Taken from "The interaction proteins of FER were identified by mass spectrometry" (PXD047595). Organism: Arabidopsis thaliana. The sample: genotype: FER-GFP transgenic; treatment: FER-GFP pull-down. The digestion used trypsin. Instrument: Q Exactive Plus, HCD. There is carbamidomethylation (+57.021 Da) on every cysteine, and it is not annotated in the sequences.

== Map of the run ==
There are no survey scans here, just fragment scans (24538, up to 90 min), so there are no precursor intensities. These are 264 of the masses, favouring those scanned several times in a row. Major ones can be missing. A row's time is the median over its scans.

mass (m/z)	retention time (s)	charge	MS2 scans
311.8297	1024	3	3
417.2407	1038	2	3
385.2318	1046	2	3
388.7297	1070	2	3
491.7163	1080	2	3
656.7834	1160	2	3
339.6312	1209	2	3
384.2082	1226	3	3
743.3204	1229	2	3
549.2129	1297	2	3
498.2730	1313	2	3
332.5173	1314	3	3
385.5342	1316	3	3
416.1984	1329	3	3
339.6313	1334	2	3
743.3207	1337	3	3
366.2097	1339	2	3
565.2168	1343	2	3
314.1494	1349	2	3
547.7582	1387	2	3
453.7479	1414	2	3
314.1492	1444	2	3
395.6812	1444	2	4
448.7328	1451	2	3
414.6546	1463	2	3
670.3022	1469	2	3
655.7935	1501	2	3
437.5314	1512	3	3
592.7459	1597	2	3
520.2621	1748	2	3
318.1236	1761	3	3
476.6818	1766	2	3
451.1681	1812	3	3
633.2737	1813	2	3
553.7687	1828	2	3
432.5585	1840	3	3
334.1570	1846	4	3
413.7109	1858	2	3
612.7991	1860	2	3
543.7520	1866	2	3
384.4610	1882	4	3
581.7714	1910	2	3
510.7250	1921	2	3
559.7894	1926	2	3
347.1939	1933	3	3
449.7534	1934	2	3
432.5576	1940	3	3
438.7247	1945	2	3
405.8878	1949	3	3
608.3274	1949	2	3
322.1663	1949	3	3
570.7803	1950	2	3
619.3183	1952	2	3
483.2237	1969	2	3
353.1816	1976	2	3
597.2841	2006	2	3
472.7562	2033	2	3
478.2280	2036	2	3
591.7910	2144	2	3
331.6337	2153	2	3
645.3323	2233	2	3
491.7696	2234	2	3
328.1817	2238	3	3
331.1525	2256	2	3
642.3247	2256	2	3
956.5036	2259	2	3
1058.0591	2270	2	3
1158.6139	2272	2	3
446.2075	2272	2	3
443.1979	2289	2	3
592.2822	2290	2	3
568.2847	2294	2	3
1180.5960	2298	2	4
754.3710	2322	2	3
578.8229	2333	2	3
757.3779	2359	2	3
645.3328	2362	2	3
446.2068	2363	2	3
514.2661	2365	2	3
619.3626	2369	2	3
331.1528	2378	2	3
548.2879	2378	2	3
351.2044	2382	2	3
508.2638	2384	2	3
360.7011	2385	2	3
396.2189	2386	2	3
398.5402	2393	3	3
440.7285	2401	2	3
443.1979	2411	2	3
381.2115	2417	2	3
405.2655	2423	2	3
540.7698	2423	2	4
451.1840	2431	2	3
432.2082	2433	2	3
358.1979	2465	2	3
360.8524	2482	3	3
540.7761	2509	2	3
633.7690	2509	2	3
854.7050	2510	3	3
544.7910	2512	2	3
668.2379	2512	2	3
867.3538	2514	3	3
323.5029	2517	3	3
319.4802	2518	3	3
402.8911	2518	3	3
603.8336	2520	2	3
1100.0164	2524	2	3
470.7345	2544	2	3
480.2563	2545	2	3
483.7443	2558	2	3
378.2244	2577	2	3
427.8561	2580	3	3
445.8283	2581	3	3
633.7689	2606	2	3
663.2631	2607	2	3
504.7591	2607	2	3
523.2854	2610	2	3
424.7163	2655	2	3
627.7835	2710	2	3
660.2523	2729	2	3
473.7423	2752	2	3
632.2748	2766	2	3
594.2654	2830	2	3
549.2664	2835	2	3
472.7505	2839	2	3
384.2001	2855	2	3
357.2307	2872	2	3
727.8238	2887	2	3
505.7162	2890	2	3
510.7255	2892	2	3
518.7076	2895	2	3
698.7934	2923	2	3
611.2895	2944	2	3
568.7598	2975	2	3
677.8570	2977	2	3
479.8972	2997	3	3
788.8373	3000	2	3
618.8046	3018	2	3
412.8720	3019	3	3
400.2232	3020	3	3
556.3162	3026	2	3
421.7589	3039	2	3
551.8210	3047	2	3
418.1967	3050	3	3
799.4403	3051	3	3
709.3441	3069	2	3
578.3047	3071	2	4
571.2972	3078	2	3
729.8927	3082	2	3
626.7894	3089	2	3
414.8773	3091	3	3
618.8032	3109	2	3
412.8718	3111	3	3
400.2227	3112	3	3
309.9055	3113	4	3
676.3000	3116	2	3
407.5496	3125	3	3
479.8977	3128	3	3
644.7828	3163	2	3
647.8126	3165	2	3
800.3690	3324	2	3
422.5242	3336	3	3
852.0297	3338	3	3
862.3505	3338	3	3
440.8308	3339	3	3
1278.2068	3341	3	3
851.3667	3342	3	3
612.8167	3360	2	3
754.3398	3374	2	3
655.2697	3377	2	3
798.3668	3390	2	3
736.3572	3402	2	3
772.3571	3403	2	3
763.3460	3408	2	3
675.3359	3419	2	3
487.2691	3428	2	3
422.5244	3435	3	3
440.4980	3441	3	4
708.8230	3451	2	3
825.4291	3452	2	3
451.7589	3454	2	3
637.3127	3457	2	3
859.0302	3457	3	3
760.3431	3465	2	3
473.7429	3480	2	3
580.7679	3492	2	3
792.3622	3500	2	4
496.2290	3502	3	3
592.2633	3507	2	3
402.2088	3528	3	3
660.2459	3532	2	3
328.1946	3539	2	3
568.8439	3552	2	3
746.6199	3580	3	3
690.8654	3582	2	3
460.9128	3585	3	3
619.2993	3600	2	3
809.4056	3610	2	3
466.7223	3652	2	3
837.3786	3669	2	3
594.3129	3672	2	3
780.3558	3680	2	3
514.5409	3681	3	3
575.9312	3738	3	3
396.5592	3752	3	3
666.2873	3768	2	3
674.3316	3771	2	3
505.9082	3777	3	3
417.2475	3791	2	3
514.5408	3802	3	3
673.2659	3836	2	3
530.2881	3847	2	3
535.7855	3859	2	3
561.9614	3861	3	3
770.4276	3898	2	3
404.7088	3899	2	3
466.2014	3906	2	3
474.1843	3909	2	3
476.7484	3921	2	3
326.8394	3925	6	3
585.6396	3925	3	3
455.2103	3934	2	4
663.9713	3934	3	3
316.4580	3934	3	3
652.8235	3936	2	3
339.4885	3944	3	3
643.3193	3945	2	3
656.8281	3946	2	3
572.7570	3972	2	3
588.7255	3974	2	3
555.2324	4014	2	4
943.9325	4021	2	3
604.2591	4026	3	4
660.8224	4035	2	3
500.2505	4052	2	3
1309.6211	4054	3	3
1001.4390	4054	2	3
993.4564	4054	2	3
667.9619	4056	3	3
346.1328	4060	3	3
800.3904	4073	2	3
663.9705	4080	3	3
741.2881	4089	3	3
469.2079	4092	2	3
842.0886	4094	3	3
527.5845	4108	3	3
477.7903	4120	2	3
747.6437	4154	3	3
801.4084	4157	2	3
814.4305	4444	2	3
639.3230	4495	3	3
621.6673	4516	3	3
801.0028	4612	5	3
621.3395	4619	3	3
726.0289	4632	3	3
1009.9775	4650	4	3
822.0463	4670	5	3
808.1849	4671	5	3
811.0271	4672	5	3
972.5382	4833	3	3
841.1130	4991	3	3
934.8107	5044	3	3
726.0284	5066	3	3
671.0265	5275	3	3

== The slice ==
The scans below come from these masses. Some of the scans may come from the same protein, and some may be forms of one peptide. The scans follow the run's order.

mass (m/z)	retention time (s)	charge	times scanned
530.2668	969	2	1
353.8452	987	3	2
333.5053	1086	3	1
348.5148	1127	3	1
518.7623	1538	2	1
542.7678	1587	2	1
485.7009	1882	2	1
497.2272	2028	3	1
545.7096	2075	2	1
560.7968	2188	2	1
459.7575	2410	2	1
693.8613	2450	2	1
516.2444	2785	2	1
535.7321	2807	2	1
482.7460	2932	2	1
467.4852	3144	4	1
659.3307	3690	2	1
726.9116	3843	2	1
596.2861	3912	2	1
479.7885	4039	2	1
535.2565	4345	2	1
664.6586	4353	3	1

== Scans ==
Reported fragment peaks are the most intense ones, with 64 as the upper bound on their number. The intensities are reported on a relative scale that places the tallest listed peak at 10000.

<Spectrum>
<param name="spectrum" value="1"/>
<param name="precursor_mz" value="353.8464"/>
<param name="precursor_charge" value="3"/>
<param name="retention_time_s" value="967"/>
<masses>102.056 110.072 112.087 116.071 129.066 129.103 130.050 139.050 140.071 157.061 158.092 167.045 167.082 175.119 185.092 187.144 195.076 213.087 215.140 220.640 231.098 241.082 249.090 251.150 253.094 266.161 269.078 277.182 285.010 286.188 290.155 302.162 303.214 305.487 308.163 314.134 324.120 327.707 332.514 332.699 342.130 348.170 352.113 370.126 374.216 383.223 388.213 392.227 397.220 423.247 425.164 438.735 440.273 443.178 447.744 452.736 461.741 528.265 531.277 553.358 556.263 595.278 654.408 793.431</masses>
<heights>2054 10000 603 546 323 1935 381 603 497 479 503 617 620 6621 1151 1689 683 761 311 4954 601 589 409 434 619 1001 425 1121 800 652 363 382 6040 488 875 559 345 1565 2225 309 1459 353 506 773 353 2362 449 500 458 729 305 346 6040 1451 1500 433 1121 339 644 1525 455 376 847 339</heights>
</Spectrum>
Matched peaks: 102.056 immonium E; 110.072 immonium H; 112.087 immonium R-NH3; 158.092 y1-NH3; 175.119 y1; 187.144 internal TL-CO; 213.087 b2-CH4SO; 215.140 internal TL; 220.640 y3 2+; 231.098 internal ET; 249.090 a2; 251.150 internal LH; 266.161 internal HK; 277.182 y4 2+; 286.188 y2-NH3; 303.214 y2; 327.707 y5 2+; 332.514 parent-CH4SO 3+; 342.130 b3-CH4SO; 348.170 parent-NH3 3+; 383.223 y6-H2O 2+; 392.227 y6 2+; 423.247 y3-NH3; 440.273 y3; 443.178 b4-CH4SO; 447.744 y7-H2O 2+; 553.358 y4; 556.263 b5-CH4SO; 654.408 y5
Candidate: M[Oxidation]EETLHKR, very high, 99%

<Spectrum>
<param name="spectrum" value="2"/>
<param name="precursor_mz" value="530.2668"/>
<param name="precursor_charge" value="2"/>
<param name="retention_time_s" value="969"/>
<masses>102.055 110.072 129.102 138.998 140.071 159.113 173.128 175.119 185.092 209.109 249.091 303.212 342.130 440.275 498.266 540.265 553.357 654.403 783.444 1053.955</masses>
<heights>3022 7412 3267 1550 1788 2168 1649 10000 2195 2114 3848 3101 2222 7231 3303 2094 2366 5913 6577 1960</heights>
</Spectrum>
The same neutral mass as scan 1, in a different charge state and at about the same time. Recurring here: scan 1's y1, y2, y3, y4 and y5.
Matched peaks: 102.055 immonium E; 110.072 immonium H; 175.119 y1; 249.091 a2; 303.212 y2; 342.130 b3-CH4SO; 440.275 y3; 498.266 parent-CH4SO 2+; 553.357 y4; 654.403 y5; 783.444 y6
Candidate: M[Oxidation]EETLHKR, very high, 99%

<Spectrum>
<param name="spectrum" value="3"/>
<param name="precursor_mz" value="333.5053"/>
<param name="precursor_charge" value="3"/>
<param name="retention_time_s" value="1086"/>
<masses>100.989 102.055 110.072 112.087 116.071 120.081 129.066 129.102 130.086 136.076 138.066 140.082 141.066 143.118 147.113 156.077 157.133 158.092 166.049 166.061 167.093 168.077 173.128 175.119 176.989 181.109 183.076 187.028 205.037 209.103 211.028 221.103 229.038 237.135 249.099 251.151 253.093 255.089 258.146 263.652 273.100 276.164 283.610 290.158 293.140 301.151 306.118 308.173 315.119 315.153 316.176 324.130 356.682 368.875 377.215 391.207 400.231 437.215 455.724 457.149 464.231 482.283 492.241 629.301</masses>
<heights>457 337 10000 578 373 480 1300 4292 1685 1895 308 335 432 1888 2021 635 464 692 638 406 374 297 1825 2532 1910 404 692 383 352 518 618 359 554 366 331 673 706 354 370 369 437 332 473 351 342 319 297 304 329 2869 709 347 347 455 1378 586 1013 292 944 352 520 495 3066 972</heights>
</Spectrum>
Matched peaks: 110.072 immonium H; 112.087 immonium R-NH3; 158.092 y1-NH3; 175.119 y1; 183.076 b2-NH3; 251.151 internal LH; 253.093 internal HD; 276.164 y2; 308.173 internal GLH; 315.153 y5 2+; 377.215 y3; 391.207 y7-H2O 2+; 455.724 y8-NH3 2+; 464.231 y8 2+; 492.241 y4; 629.301 y5
Candidate: AQGLHDTTR, very high, 99%

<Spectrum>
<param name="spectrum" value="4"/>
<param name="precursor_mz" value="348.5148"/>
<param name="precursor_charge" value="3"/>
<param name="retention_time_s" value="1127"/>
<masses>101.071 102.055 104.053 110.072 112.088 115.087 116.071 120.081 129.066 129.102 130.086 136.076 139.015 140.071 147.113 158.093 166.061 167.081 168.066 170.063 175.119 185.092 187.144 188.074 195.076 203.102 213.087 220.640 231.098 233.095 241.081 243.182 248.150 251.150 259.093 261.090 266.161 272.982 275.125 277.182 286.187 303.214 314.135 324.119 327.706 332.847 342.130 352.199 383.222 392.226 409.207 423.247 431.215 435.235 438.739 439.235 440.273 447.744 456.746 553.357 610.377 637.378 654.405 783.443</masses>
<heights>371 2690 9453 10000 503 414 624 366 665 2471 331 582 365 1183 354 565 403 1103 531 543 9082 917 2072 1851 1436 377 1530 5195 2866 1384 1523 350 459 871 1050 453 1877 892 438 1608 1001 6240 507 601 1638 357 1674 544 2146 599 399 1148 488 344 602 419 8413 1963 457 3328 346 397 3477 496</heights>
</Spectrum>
Compared with scan 1, this peptide measures about 15.99 Da lighter. Recurring here: scan 1's y2, y3, y3 2+, y4, y4 2+, y5, y5 2+ and y6 2+.
Matched peaks: 102.055 immonium E; 104.053 immonium M; 110.072 immonium H; 112.088 immonium R-NH3; 158.093 y1-NH3; 175.119 y1; 203.102 internal ET-CO; 213.087 internal ET-H2O; 220.640 y3 2+; 231.098 internal ET; 233.095 a2; 241.081 internal EE-H2O; 251.150 internal LH; 259.093 internal EE; 261.090 b2; 266.161 internal HK; 277.182 y4 2+; 286.187 y2-NH3; 303.214 y2; 327.706 y5 2+; 352.199 internal TLH; 383.222 y6-H2O 2+; 392.226 y6 2+; 423.247 y3-NH3; 440.273 y3; 447.744 y7-H2O 2+; 456.746 y7 2+; 553.357 y4; 637.378 y5-NH3; 654.405 y5; 783.443 y6
Candidate: MEETLHKR, very high, 99%

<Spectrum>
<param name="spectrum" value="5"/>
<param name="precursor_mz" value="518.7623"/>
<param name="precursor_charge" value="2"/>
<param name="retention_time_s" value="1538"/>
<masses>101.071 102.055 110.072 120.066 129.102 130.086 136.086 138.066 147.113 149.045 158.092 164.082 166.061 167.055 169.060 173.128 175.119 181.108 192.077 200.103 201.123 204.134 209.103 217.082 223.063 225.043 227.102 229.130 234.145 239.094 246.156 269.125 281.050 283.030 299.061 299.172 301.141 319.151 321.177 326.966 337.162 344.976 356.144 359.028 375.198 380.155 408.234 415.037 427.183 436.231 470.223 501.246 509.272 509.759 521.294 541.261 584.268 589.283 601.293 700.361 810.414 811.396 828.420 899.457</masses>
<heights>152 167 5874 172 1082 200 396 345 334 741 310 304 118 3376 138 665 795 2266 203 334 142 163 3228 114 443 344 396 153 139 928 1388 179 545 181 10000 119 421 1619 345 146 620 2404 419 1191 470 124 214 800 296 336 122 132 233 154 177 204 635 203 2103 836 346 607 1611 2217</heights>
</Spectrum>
Matched peaks: 101.071 immonium Q; 102.055 immonium E; 110.072 immonium H; 158.092 y1-NH3; 175.119 y1; 181.108 a2; 200.103 internal AQ; 209.103 b2; 227.102 internal PE; 229.130 y2-NH3; 246.156 y2; 299.172 internal AQV; 319.151 b3-H2O; 337.162 b3; 356.144 internal PEE; 375.198 y3; 408.234 a4; 427.183 internal PEEA; 436.231 b4; 509.759 parent-H2O 2+; 584.268 y5-NH3; 601.293 y5; 700.361 y6; 810.414 y7-H2O; 811.396 y7-NH3; 828.420 y7; 899.457 y8
Candidate: HAQVPEEAR, very high, 99%

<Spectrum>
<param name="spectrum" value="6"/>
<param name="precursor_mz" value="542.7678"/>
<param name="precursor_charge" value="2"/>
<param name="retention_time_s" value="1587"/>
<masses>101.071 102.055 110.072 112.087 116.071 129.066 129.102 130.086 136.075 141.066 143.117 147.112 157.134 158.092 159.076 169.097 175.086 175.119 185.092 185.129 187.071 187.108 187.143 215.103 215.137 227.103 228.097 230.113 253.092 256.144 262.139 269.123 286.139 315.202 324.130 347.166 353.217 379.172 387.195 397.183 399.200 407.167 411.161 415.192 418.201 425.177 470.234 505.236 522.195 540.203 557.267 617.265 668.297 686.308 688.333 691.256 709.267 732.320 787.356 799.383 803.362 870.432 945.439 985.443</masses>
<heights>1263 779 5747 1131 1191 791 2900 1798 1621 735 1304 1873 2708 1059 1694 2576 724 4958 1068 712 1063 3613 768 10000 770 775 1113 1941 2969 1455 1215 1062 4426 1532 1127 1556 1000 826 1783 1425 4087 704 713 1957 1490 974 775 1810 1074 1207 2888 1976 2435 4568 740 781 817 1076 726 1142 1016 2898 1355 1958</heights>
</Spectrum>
Matched peaks: 102.055 immonium E; 110.072 immonium H; 129.102 y1-H2O; 130.086 y1-NH3; 141.066 internal SA-H2O; 147.112 y1; 157.134 internal AI-CO; 159.076 internal SA; 185.129 internal AI; 187.071 internal DA; 187.108 a2; 215.103 b2; 253.092 internal HD; 262.139 y2; 286.139 b3; 324.130 internal AHD; 399.200 y3; 411.161 internal SAHD; 425.177 internal ESAH; 470.234 y4; 557.267 y5; 668.297 y6-H2O; 686.308 y6; 870.432 y8
Candidate: VDAIESAHDK, very high, 99%

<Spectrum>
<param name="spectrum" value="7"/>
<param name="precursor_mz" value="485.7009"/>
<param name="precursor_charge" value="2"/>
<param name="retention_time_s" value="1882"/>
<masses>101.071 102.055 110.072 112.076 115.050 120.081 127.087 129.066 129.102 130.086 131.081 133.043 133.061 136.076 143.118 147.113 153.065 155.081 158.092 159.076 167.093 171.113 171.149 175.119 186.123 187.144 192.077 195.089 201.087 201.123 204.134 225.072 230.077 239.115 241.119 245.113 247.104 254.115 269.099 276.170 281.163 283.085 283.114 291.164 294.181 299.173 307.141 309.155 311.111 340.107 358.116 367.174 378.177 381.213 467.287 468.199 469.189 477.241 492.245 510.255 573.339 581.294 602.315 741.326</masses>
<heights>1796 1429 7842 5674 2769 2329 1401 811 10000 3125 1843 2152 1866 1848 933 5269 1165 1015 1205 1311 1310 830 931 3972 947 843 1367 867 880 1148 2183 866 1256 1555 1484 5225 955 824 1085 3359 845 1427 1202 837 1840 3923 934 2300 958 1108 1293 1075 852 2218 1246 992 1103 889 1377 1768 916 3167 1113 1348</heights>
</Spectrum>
Matched peaks: 102.055 immonium E; 115.050 b2; 120.081 immonium F; 129.102 y1-H2O; 130.086 y1-NH3; 133.043 immonium C(cam); 147.113 y1; 230.077 b3; 276.170 y2-H2O; 294.181 y2; 381.213 y3; 492.245 y4-H2O; 510.255 y4; 581.294 y5; 741.326 y6
Candidate: GGDCAESFK, very high, 99%

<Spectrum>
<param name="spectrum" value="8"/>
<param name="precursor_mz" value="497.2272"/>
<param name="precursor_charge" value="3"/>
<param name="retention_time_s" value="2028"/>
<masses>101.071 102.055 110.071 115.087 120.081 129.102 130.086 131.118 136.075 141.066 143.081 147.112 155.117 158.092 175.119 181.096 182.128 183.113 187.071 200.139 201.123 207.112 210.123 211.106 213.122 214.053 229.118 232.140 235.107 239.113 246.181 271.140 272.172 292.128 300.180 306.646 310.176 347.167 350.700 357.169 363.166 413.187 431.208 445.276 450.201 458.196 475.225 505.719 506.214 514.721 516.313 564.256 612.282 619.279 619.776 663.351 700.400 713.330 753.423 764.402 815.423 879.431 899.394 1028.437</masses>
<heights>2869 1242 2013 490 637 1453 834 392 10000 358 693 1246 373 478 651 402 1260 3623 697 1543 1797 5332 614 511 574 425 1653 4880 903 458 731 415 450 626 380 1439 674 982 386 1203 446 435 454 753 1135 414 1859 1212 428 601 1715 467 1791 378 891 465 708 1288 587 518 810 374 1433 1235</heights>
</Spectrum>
Matched peaks: 101.071 immonium Q; 102.055 immonium E; 110.071 immonium H; 136.075 immonium Y; 158.092 y1-NH3; 175.119 y1; 187.071 internal EG; 201.123 internal VE-CO; 207.112 a2; 211.106 internal VE-H2O; 229.118 internal VE; 232.140 y2; 235.107 b2; 239.113 internal TH; 292.128 internal YQ; 306.646 y5 2+; 347.167 y3; 357.169 y6 2+; 363.166 b3; 450.201 y8 2+; 458.196 y4-NH3; 475.225 y4; 505.719 y9-H2O 2+; 506.214 y9-NH3 2+; 514.721 y9 2+; 564.256 y10 2+; 612.282 y5; 619.279 y11-H2O 2+; 619.776 y11-NH3 2+; 713.330 y6; 899.394 y8; 1028.437 y9
Candidate: AYQVEGETHQDGR, very high, 99%

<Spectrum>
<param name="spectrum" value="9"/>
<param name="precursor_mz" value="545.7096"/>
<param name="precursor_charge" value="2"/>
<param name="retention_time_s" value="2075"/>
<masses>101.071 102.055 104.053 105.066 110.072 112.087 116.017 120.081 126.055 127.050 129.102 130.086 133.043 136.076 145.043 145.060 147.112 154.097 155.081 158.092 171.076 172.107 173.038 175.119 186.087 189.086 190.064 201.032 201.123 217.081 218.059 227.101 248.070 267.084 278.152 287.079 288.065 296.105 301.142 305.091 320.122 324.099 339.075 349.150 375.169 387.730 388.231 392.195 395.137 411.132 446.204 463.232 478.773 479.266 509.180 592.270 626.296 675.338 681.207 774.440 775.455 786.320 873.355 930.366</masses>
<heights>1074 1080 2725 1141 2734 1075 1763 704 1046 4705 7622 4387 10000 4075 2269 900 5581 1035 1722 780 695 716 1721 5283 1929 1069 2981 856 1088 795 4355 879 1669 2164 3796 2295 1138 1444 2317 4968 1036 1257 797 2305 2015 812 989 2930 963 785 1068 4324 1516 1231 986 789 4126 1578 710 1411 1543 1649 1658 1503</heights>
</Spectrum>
Matched peaks: 104.053 immonium M; 127.050 internal GS-H2O; 129.102 y1-H2O; 130.086 y1-NH3; 133.043 a1; 136.076 immonium Y; 145.060 internal GS; 147.112 y1; 158.092 internal AN-CO; 186.087 internal AN; 190.064 a2; 218.059 b2; 248.070 internal SC; 278.152 y2; 287.079 b3-H2O; 296.105 internal CY-CO; 305.091 b3; 324.099 internal CY; 349.150 internal YAN; 375.169 y3-NH3; 392.195 y3; 395.137 internal CYA; 411.132 internal SCY; 446.204 y4-NH3; 463.232 y4; 509.180 internal CYAN; 626.296 y5; 681.207 b6-H2O; 786.320 y6; 873.355 y7
Candidate: CGSCYANMK, very high, 99%

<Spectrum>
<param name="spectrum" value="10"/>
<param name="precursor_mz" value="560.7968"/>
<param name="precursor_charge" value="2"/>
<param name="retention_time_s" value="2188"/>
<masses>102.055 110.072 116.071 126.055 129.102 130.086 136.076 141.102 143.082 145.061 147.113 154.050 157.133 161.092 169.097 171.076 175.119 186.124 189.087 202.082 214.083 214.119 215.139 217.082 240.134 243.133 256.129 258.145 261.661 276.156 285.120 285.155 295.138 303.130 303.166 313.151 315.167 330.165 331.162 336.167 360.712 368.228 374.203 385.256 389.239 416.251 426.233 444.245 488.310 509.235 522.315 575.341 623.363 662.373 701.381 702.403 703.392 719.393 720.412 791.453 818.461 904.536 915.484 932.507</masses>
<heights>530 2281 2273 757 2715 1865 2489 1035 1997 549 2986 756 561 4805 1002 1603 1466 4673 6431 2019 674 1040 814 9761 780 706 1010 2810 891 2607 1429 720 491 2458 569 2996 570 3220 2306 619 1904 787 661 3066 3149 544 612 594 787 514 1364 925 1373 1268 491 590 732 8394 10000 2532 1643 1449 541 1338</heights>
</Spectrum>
Matched peaks: 102.055 immonium E; 129.102 y1-H2O; 130.086 y1-NH3; 147.113 y1; 161.092 a2; 171.076 b2-H2O; 189.087 b2; 258.145 y2-H2O; 276.156 y2; 285.120 b3-H2O; 303.130 b3; 331.162 internal VGSS; 389.239 y3; 488.310 y4; 575.341 y5; 662.373 y6; 701.381 y7-H2O; 719.393 y7; 818.461 y8; 915.484 y9-NH3; 932.507 y9
Candidate: TSNVGSSVIEK, very high, 99%

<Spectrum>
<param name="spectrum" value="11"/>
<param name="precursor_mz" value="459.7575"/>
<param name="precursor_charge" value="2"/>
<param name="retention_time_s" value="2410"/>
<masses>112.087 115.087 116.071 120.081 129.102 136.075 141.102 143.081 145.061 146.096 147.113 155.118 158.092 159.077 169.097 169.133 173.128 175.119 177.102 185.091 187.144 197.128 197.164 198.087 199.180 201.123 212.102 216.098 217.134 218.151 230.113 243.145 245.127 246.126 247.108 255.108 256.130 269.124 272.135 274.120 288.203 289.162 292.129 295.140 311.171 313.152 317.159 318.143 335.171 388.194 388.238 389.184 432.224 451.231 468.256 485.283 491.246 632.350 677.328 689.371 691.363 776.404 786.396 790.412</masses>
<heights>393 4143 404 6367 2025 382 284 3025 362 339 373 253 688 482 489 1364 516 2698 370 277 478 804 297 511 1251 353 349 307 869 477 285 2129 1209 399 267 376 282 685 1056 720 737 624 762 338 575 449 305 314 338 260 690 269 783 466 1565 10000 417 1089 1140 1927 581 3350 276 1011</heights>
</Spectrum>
Matched peaks: 112.087 immonium R-NH3; 158.092 y1-NH3; 175.119 y1; 288.203 y2; 677.328 y5; 790.412 y6
Candidate: KLMEEIR, high, 90%

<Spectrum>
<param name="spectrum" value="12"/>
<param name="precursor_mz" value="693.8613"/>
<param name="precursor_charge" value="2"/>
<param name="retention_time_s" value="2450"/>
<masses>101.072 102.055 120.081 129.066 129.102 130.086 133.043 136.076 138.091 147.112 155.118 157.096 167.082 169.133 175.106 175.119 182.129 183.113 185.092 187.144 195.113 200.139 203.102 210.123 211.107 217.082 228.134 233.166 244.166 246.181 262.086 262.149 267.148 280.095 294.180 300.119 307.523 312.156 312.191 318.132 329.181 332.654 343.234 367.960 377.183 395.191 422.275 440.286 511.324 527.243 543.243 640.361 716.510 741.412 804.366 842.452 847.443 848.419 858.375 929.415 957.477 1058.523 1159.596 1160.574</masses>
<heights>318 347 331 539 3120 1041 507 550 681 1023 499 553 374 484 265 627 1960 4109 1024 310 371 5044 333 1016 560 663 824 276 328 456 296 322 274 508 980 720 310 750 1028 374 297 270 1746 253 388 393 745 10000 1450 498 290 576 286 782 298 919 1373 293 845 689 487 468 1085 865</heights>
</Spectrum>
Matched peaks: 101.072 a1; 102.055 immonium E; 129.102 y1-H2O; 130.086 y1-NH3; 147.112 y1; 175.106 internal TT-CO; 185.092 internal TT-H2O; 195.113 internal PP; 200.139 a2; 203.102 internal TT; 210.123 b2-H2O; 211.107 b2-NH3; 217.082 internal TD; 228.134 b2; 246.181 y2; 294.180 internal PPV; 312.156 b3-NH3; 329.181 b3; 343.234 y3; 395.191 internal EAPP; 422.275 y4-H2O; 440.286 y4; 511.324 y5; 527.243 b5-H2O; 640.361 y6; 741.412 y7; 858.375 b8-H2O; 929.415 b9-H2O
Candidate: QVTTDTTEAPPVK, very high, 99%

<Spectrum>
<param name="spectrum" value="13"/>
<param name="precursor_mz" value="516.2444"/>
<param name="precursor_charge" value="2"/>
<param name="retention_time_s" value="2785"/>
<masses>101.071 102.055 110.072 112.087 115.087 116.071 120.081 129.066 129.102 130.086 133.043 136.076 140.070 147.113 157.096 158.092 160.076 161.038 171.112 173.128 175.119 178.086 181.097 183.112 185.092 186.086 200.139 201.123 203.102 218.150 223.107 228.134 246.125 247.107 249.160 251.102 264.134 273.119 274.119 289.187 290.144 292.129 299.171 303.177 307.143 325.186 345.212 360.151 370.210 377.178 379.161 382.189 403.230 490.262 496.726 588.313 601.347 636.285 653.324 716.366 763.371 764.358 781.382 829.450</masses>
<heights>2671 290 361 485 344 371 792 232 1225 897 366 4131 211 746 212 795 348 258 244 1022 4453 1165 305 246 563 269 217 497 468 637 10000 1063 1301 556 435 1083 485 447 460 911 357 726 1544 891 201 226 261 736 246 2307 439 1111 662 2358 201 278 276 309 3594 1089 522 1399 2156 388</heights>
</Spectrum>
Matched peaks: 101.071 immonium Q; 112.087 immonium R-NH3; 136.076 immonium Y; 158.092 y1-NH3; 173.128 internal IS-CO; 175.119 y1; 183.112 internal IS-H2O; 201.123 internal IS; 223.107 a2; 251.102 b2; 264.134 internal YQ-CO; 273.119 y2-NH3; 290.144 y2; 292.129 internal YQ; 360.151 y3-NH3; 377.178 y3; 379.161 b3; 382.189 y6-H2O 2+; 490.262 y4; 653.324 y5; 763.371 y6-H2O; 764.358 y6-NH3; 781.382 y6
Candidate: SYQYISDR, very high, 99%

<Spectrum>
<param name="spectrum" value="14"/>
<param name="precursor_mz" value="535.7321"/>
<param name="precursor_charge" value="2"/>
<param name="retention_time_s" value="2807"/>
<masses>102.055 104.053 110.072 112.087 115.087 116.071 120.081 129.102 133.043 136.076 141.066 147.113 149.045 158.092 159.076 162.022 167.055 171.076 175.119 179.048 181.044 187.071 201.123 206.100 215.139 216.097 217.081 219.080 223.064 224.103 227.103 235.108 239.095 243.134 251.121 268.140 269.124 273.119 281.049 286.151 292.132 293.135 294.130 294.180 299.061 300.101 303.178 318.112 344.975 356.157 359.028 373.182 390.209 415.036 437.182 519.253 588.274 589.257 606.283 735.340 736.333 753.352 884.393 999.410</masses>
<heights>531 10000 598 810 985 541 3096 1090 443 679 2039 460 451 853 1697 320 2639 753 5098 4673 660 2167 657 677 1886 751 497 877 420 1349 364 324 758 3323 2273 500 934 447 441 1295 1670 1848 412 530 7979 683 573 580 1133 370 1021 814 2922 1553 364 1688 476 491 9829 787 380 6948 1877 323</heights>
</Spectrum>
Matched peaks: 102.055 immonium E; 104.053 immonium M; 112.087 immonium R-NH3; 120.081 immonium F; 158.092 y1-NH3; 159.076 a2; 175.119 y1; 187.071 b2; 216.097 internal SQ; 217.081 internal SE; 235.108 internal FS; 251.121 y4-H2O 2+; 286.151 y2-NH3; 300.101 b3-H2O; 303.178 y2; 318.112 b3; 373.182 y3-NH3; 390.209 y3; 519.253 y4; 588.274 y5-H2O; 589.257 y5-NH3; 606.283 y5; 735.340 y6-H2O; 753.352 y6; 884.393 y7
Candidate: ADMFSESQR, very high, 99%

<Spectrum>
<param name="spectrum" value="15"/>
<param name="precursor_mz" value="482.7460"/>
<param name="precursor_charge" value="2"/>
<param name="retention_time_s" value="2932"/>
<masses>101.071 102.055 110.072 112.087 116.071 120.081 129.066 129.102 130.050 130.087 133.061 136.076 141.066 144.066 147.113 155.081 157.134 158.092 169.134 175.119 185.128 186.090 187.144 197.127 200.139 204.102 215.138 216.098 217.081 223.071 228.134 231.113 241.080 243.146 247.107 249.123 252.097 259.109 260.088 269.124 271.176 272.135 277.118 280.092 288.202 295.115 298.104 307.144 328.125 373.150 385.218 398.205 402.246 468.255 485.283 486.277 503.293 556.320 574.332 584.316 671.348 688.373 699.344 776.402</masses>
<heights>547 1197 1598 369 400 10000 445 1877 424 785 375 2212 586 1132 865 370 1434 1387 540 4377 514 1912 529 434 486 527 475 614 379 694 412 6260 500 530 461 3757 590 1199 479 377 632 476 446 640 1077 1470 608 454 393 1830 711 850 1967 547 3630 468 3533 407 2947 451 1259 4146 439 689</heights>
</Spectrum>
Matched peaks: 102.055 a1; 112.087 immonium R-NH3; 120.081 immonium F; 158.092 y1-NH3; 175.119 y1; 200.139 internal NI-CO; 216.098 internal TN; 228.134 internal NI; 243.146 y4-H2O 2+; 249.123 a2; 259.109 b2-H2O; 271.176 y2-NH3; 277.118 b2; 288.202 y2; 373.150 b3-H2O; 385.218 y3-NH3; 402.246 y3; 485.283 y4-H2O; 503.293 y4; 556.320 y5-H2O; 574.332 y5; 671.348 y6-NH3; 688.373 y6
Candidate: EFNATNIR, very high, 99%

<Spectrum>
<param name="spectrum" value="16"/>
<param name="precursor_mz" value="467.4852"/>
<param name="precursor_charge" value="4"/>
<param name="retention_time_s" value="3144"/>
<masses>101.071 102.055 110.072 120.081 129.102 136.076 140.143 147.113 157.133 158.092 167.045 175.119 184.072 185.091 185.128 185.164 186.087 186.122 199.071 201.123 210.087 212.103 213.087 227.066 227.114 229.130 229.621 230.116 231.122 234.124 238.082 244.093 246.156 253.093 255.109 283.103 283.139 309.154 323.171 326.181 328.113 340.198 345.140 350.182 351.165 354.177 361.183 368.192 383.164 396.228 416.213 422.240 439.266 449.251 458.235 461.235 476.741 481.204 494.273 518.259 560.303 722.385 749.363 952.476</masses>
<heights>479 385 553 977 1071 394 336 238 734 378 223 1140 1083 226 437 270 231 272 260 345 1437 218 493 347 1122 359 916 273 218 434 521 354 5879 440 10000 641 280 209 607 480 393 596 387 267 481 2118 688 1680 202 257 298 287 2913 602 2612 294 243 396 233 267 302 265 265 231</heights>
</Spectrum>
Matched peaks: 101.071 immonium Q; 102.055 immonium E; 110.072 immonium H; 158.092 y1-NH3; 175.119 y1; 229.130 y2-NH3; 229.621 y4 2+; 246.156 y2; 345.140 internal TQD; 361.183 y3; 458.235 y4; 476.741 b8 2+; 481.204 internal HDID; 494.273 b4; 518.259 b9-H2O 2+; 722.385 b6; 952.476 b8
Candidate: IKHDIDTETQDIPDAR, high, 90%

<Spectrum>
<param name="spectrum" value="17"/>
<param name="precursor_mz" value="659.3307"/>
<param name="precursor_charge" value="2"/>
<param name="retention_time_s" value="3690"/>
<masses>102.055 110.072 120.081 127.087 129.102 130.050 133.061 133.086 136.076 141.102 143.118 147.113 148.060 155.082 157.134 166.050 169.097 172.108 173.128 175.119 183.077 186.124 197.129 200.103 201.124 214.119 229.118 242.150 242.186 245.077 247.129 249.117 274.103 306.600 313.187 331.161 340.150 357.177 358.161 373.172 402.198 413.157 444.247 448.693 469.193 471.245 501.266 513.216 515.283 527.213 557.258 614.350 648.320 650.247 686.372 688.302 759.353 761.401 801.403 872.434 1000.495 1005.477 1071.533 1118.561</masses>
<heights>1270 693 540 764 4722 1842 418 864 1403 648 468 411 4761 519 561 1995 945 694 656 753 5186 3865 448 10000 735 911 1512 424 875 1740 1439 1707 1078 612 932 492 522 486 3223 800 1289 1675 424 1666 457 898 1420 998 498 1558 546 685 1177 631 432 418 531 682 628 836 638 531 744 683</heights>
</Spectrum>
Matched peaks: 102.055 immonium E; 130.050 y1-H2O; 148.060 y1; 172.108 a2; 183.077 b2-NH3; 200.103 b2; 229.118 y2-H2O; 247.129 y2; 274.103 internal SDA; 313.187 b3; 331.161 internal KSD; 340.150 internal LDE-H2O; 357.177 internal QLD; 358.161 internal LDE; 373.172 internal SDAV; 402.198 internal KSDA; 444.247 internal LKSD; 471.245 internal LDEL; 557.258 b5; 648.320 y6; 761.401 y7; 872.434 y8-H2O; 1000.495 b9; 1005.477 y9; 1071.533 b10; 1118.561 y10
Candidate: AQLDELKSDAVE, very high, 99%

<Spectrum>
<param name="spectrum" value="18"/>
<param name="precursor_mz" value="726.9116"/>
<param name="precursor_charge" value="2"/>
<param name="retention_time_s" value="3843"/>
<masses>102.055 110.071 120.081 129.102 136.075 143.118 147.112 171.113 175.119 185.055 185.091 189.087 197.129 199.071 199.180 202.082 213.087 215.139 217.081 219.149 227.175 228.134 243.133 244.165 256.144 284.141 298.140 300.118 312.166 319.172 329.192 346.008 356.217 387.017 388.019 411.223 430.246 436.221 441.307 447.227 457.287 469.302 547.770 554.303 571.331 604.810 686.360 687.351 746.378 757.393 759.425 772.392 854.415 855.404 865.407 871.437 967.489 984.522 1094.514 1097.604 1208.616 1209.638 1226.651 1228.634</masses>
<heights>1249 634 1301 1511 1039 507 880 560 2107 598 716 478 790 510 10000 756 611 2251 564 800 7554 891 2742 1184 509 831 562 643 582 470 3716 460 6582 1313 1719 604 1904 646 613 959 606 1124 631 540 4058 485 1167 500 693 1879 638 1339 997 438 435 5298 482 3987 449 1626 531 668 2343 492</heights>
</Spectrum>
Matched peaks: 102.055 immonium E; 175.119 y1; 199.180 a2; 215.139 internal IE-CO; 227.175 b2; 228.134 internal LN; 243.133 internal IE; 312.166 y3-NH3; 329.192 y3; 356.217 b3; 436.221 y8 2+; 441.307 a4; 457.287 y4; 469.302 b4; 554.303 y5-NH3; 571.331 y5; 686.360 y6; 757.393 y7; 854.415 y8-NH3; 871.437 y8; 967.489 y9-NH3; 984.522 y9; 1097.604 y10; 1226.651 y11
Candidate: LIEILNADNKPGR, very high, 99%

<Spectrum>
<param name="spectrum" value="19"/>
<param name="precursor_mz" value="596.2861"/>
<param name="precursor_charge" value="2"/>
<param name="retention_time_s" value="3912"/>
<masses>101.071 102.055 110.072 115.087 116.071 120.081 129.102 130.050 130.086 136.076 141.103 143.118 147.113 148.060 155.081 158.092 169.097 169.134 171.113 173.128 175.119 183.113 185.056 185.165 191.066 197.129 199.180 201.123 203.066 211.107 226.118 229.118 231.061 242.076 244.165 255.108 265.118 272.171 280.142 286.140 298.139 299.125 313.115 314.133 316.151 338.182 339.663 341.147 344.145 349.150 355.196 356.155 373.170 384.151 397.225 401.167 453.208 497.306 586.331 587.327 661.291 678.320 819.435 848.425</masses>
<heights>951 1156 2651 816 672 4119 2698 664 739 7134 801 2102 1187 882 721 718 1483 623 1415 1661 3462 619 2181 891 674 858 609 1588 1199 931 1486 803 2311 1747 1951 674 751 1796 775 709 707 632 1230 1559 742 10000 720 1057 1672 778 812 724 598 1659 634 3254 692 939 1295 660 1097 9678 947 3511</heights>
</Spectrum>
Matched peaks: 101.071 immonium Q; 136.076 immonium Y; 143.118 internal IG-CO; 158.092 y1-NH3; 171.113 internal IG; 175.119 y1; 201.123 internal DI-CO; 203.066 a2; 226.118 internal PQ; 229.118 internal DI; 231.061 b2; 286.140 internal DIG; 316.151 a3; 338.182 y2; 339.663 y5 2+; 341.147 internal PQD; 344.145 b3; 373.170 a4; 401.167 b4; 453.208 y3; 661.291 y5-NH3; 678.320 y5; 848.425 y7
Candidate: DDIGIPQDYR, moderate, 75%; else DDLGIPQDYR, very low, 20%
These differ only by I and L, which have the same mass.

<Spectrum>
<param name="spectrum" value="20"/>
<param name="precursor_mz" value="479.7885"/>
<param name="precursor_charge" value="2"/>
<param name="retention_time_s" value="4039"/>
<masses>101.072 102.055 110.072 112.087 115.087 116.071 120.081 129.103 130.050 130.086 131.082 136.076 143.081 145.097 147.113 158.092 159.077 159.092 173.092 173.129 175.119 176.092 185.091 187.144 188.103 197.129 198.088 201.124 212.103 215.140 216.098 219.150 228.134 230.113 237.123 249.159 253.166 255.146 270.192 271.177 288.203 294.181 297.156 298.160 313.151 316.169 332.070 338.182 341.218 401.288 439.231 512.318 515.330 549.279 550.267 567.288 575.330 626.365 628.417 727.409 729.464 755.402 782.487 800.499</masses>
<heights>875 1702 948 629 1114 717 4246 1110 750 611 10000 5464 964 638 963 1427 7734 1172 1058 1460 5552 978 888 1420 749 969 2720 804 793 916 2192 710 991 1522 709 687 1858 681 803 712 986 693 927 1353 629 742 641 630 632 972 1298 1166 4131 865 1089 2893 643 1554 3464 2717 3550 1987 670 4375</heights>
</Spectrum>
Matched peaks: 112.087 immonium R-NH3; 115.087 internal AA-CO; 131.082 a2; 143.081 internal AA; 145.097 internal AT-CO; 158.092 y1-NH3; 159.077 b2; 173.092 internal AT; 175.119 y1; 187.144 internal TL-CO; 197.129 internal TL-H2O; 212.103 b3-H2O; 215.140 internal TL; 228.134 internal LN; 230.113 b3; 270.192 y2-H2O; 271.177 y2-NH3; 288.203 y2; 313.151 b4-H2O; 341.218 internal LNL; 401.288 y3; 515.330 y4; 628.417 y5; 729.464 y6; 782.487 y7-H2O; 800.499 y7
Candidate: SAATLNLLR, very high, 99%

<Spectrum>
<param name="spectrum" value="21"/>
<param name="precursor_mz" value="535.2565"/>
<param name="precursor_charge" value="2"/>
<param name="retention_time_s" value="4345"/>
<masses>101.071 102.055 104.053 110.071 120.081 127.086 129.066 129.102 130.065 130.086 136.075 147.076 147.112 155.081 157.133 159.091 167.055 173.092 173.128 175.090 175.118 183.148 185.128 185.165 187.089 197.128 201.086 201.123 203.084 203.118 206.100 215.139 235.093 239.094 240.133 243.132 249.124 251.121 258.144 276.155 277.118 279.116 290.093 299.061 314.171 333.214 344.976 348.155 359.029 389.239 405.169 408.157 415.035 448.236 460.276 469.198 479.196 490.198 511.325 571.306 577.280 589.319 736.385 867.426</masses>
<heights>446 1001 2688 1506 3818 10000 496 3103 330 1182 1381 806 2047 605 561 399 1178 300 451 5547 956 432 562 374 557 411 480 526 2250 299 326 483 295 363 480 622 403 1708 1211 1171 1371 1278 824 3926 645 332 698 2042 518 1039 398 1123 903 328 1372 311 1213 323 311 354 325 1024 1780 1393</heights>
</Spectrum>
Matched peaks: 102.055 immonium E; 104.053 immonium M; 120.081 immonium F; 129.102 y1-H2O; 130.086 y1-NH3; 147.112 y1; 175.090 a2; 203.084 b2; 258.144 y2-H2O; 276.155 y2; 314.171 internal EAL; 348.155 internal FEA; 389.239 y3; 408.157 internal MFE; 460.276 y4; 479.196 internal MFEA; 571.306 y5-H2O; 589.319 y5; 736.385 y6; 867.426 y7
Candidate: AMMFEALEK, very high, 99%

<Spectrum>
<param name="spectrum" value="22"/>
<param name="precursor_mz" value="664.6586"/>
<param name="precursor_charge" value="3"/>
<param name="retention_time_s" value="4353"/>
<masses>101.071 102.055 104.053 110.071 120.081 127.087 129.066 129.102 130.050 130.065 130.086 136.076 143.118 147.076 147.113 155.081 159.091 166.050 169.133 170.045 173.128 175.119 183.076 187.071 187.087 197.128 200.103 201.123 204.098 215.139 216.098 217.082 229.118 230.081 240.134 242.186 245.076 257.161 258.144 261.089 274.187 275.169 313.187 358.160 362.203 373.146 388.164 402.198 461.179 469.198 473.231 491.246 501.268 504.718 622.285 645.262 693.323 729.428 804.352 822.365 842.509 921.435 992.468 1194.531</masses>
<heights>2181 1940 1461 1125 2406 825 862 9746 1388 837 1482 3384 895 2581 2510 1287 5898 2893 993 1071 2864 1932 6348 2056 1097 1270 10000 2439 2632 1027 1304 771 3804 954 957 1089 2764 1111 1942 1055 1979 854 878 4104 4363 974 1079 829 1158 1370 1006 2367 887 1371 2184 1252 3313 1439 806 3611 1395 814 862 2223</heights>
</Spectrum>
Against scan 17, the neutral mass is about 674.31 Da heavier. The peaks in common include scan 17's b2 and b3. Shifted by that mass: that scan's y1 to 822.365 (y7 here), y2 to 921.435 (y8 here).
Matched peaks: 101.071 immonium Q; 102.055 immonium E; 104.053 immonium M; 129.102 y1-H2O; 130.086 y1-NH3; 147.113 y1; 183.076 b2-NH3; 200.103 b2; 257.161 y2-H2O; 258.144 y2-NH3; 275.169 y2; 313.187 b3; 358.160 internal LDE; 362.203 y3; 402.198 internal KSDA; 473.231 y4-H2O; 491.246 y4; 622.285 y5; 693.323 y6; 804.352 y7-H2O; 822.365 y7; 921.435 y8; 992.468 y9; 1194.531 y11
Candidate: AQLDELKSDAVEAMESQK, very high, 99%

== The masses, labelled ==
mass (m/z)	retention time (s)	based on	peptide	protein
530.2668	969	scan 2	M[Oxidation]EETLHKR	CLPC1
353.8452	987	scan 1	M[Oxidation]EETLHKR	CLPC1
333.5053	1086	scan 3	AQGLHDTTR	BGLU44
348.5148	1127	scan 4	MEETLHKR	CLPC1
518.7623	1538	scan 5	HAQVPEEAR	CLPC1
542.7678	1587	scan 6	VDAIESAHDK	Protein CHAPERONE-LIKE PROTEIN OF POR1, chloroplastic (A0A5S9XJR6)
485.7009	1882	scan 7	GGDCAESFK	DHS1 (or a close relative)
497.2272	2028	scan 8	AYQVEGETHQDGR	BGLU44 (or a close relative)
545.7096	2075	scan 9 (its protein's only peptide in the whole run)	CGSCYANMK	GASA14 (rests on one peptide)
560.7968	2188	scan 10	TSNVGSSVIEK	CLPC1 (or a close relative)
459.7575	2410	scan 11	KLMEEIR	CLPC1 (or a close relative)
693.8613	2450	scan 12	QVTTDTTEAPPVK	LFNR1
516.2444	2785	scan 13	SYQYISDR	CLPC1
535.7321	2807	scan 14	ADMFSESQR	At2g21870
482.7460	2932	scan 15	EFNATNIR	DHS1
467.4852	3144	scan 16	IKHDIDTETQDIPDAR	At2g21870
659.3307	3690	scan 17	AQLDELKSDAVE	At2g21870
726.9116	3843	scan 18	LIEILNADNKPGR	a variant or close relative of DHS1
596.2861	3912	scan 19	DDIGIPQDYR (I or L uncertain)	CAT2 (or a close relative)
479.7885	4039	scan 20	SAATLNLLR	DHS1
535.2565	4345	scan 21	AMMFEALEK	At2g21870
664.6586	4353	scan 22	AQLDELKSDAVEAMESQK	At2g21870

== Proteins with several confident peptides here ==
- Scans 1, 2, 4, 5, 10, 11 and 13: 5 peptides of Chaperone protein ClpC1, chloroplastic (CLPC1, Q9FI56). These scans cover residues 357-363, 472-479, 500-508, 602-609 and 757-767 of its 929 residues. 2 of the peptides could also come from a close relative.
- Scans 3 and 8: 2 peptides of Beta-glucosidase 44 (BGLU44, Q9LV33). These scans cover residues 56-68 and 431-439 of its 512 residues. 1 of the peptides could also come from a close relative.
- Scans 7, 15, 18 and 20: 4 peptides of Phospho-2-dehydro-3-deoxyheptonate aldolase 1, chloroplastic (DHS1, P29976) or of its close relatives.
- Scans 14, 16, 17, 21 and 22: 5 peptides of Probable ATP synthase 24 kDa subunit, mitochondrial (At2g21870, Q9SJ12). These scans cover residues 94-118, 141-149 and 201-218 of its 240 residues.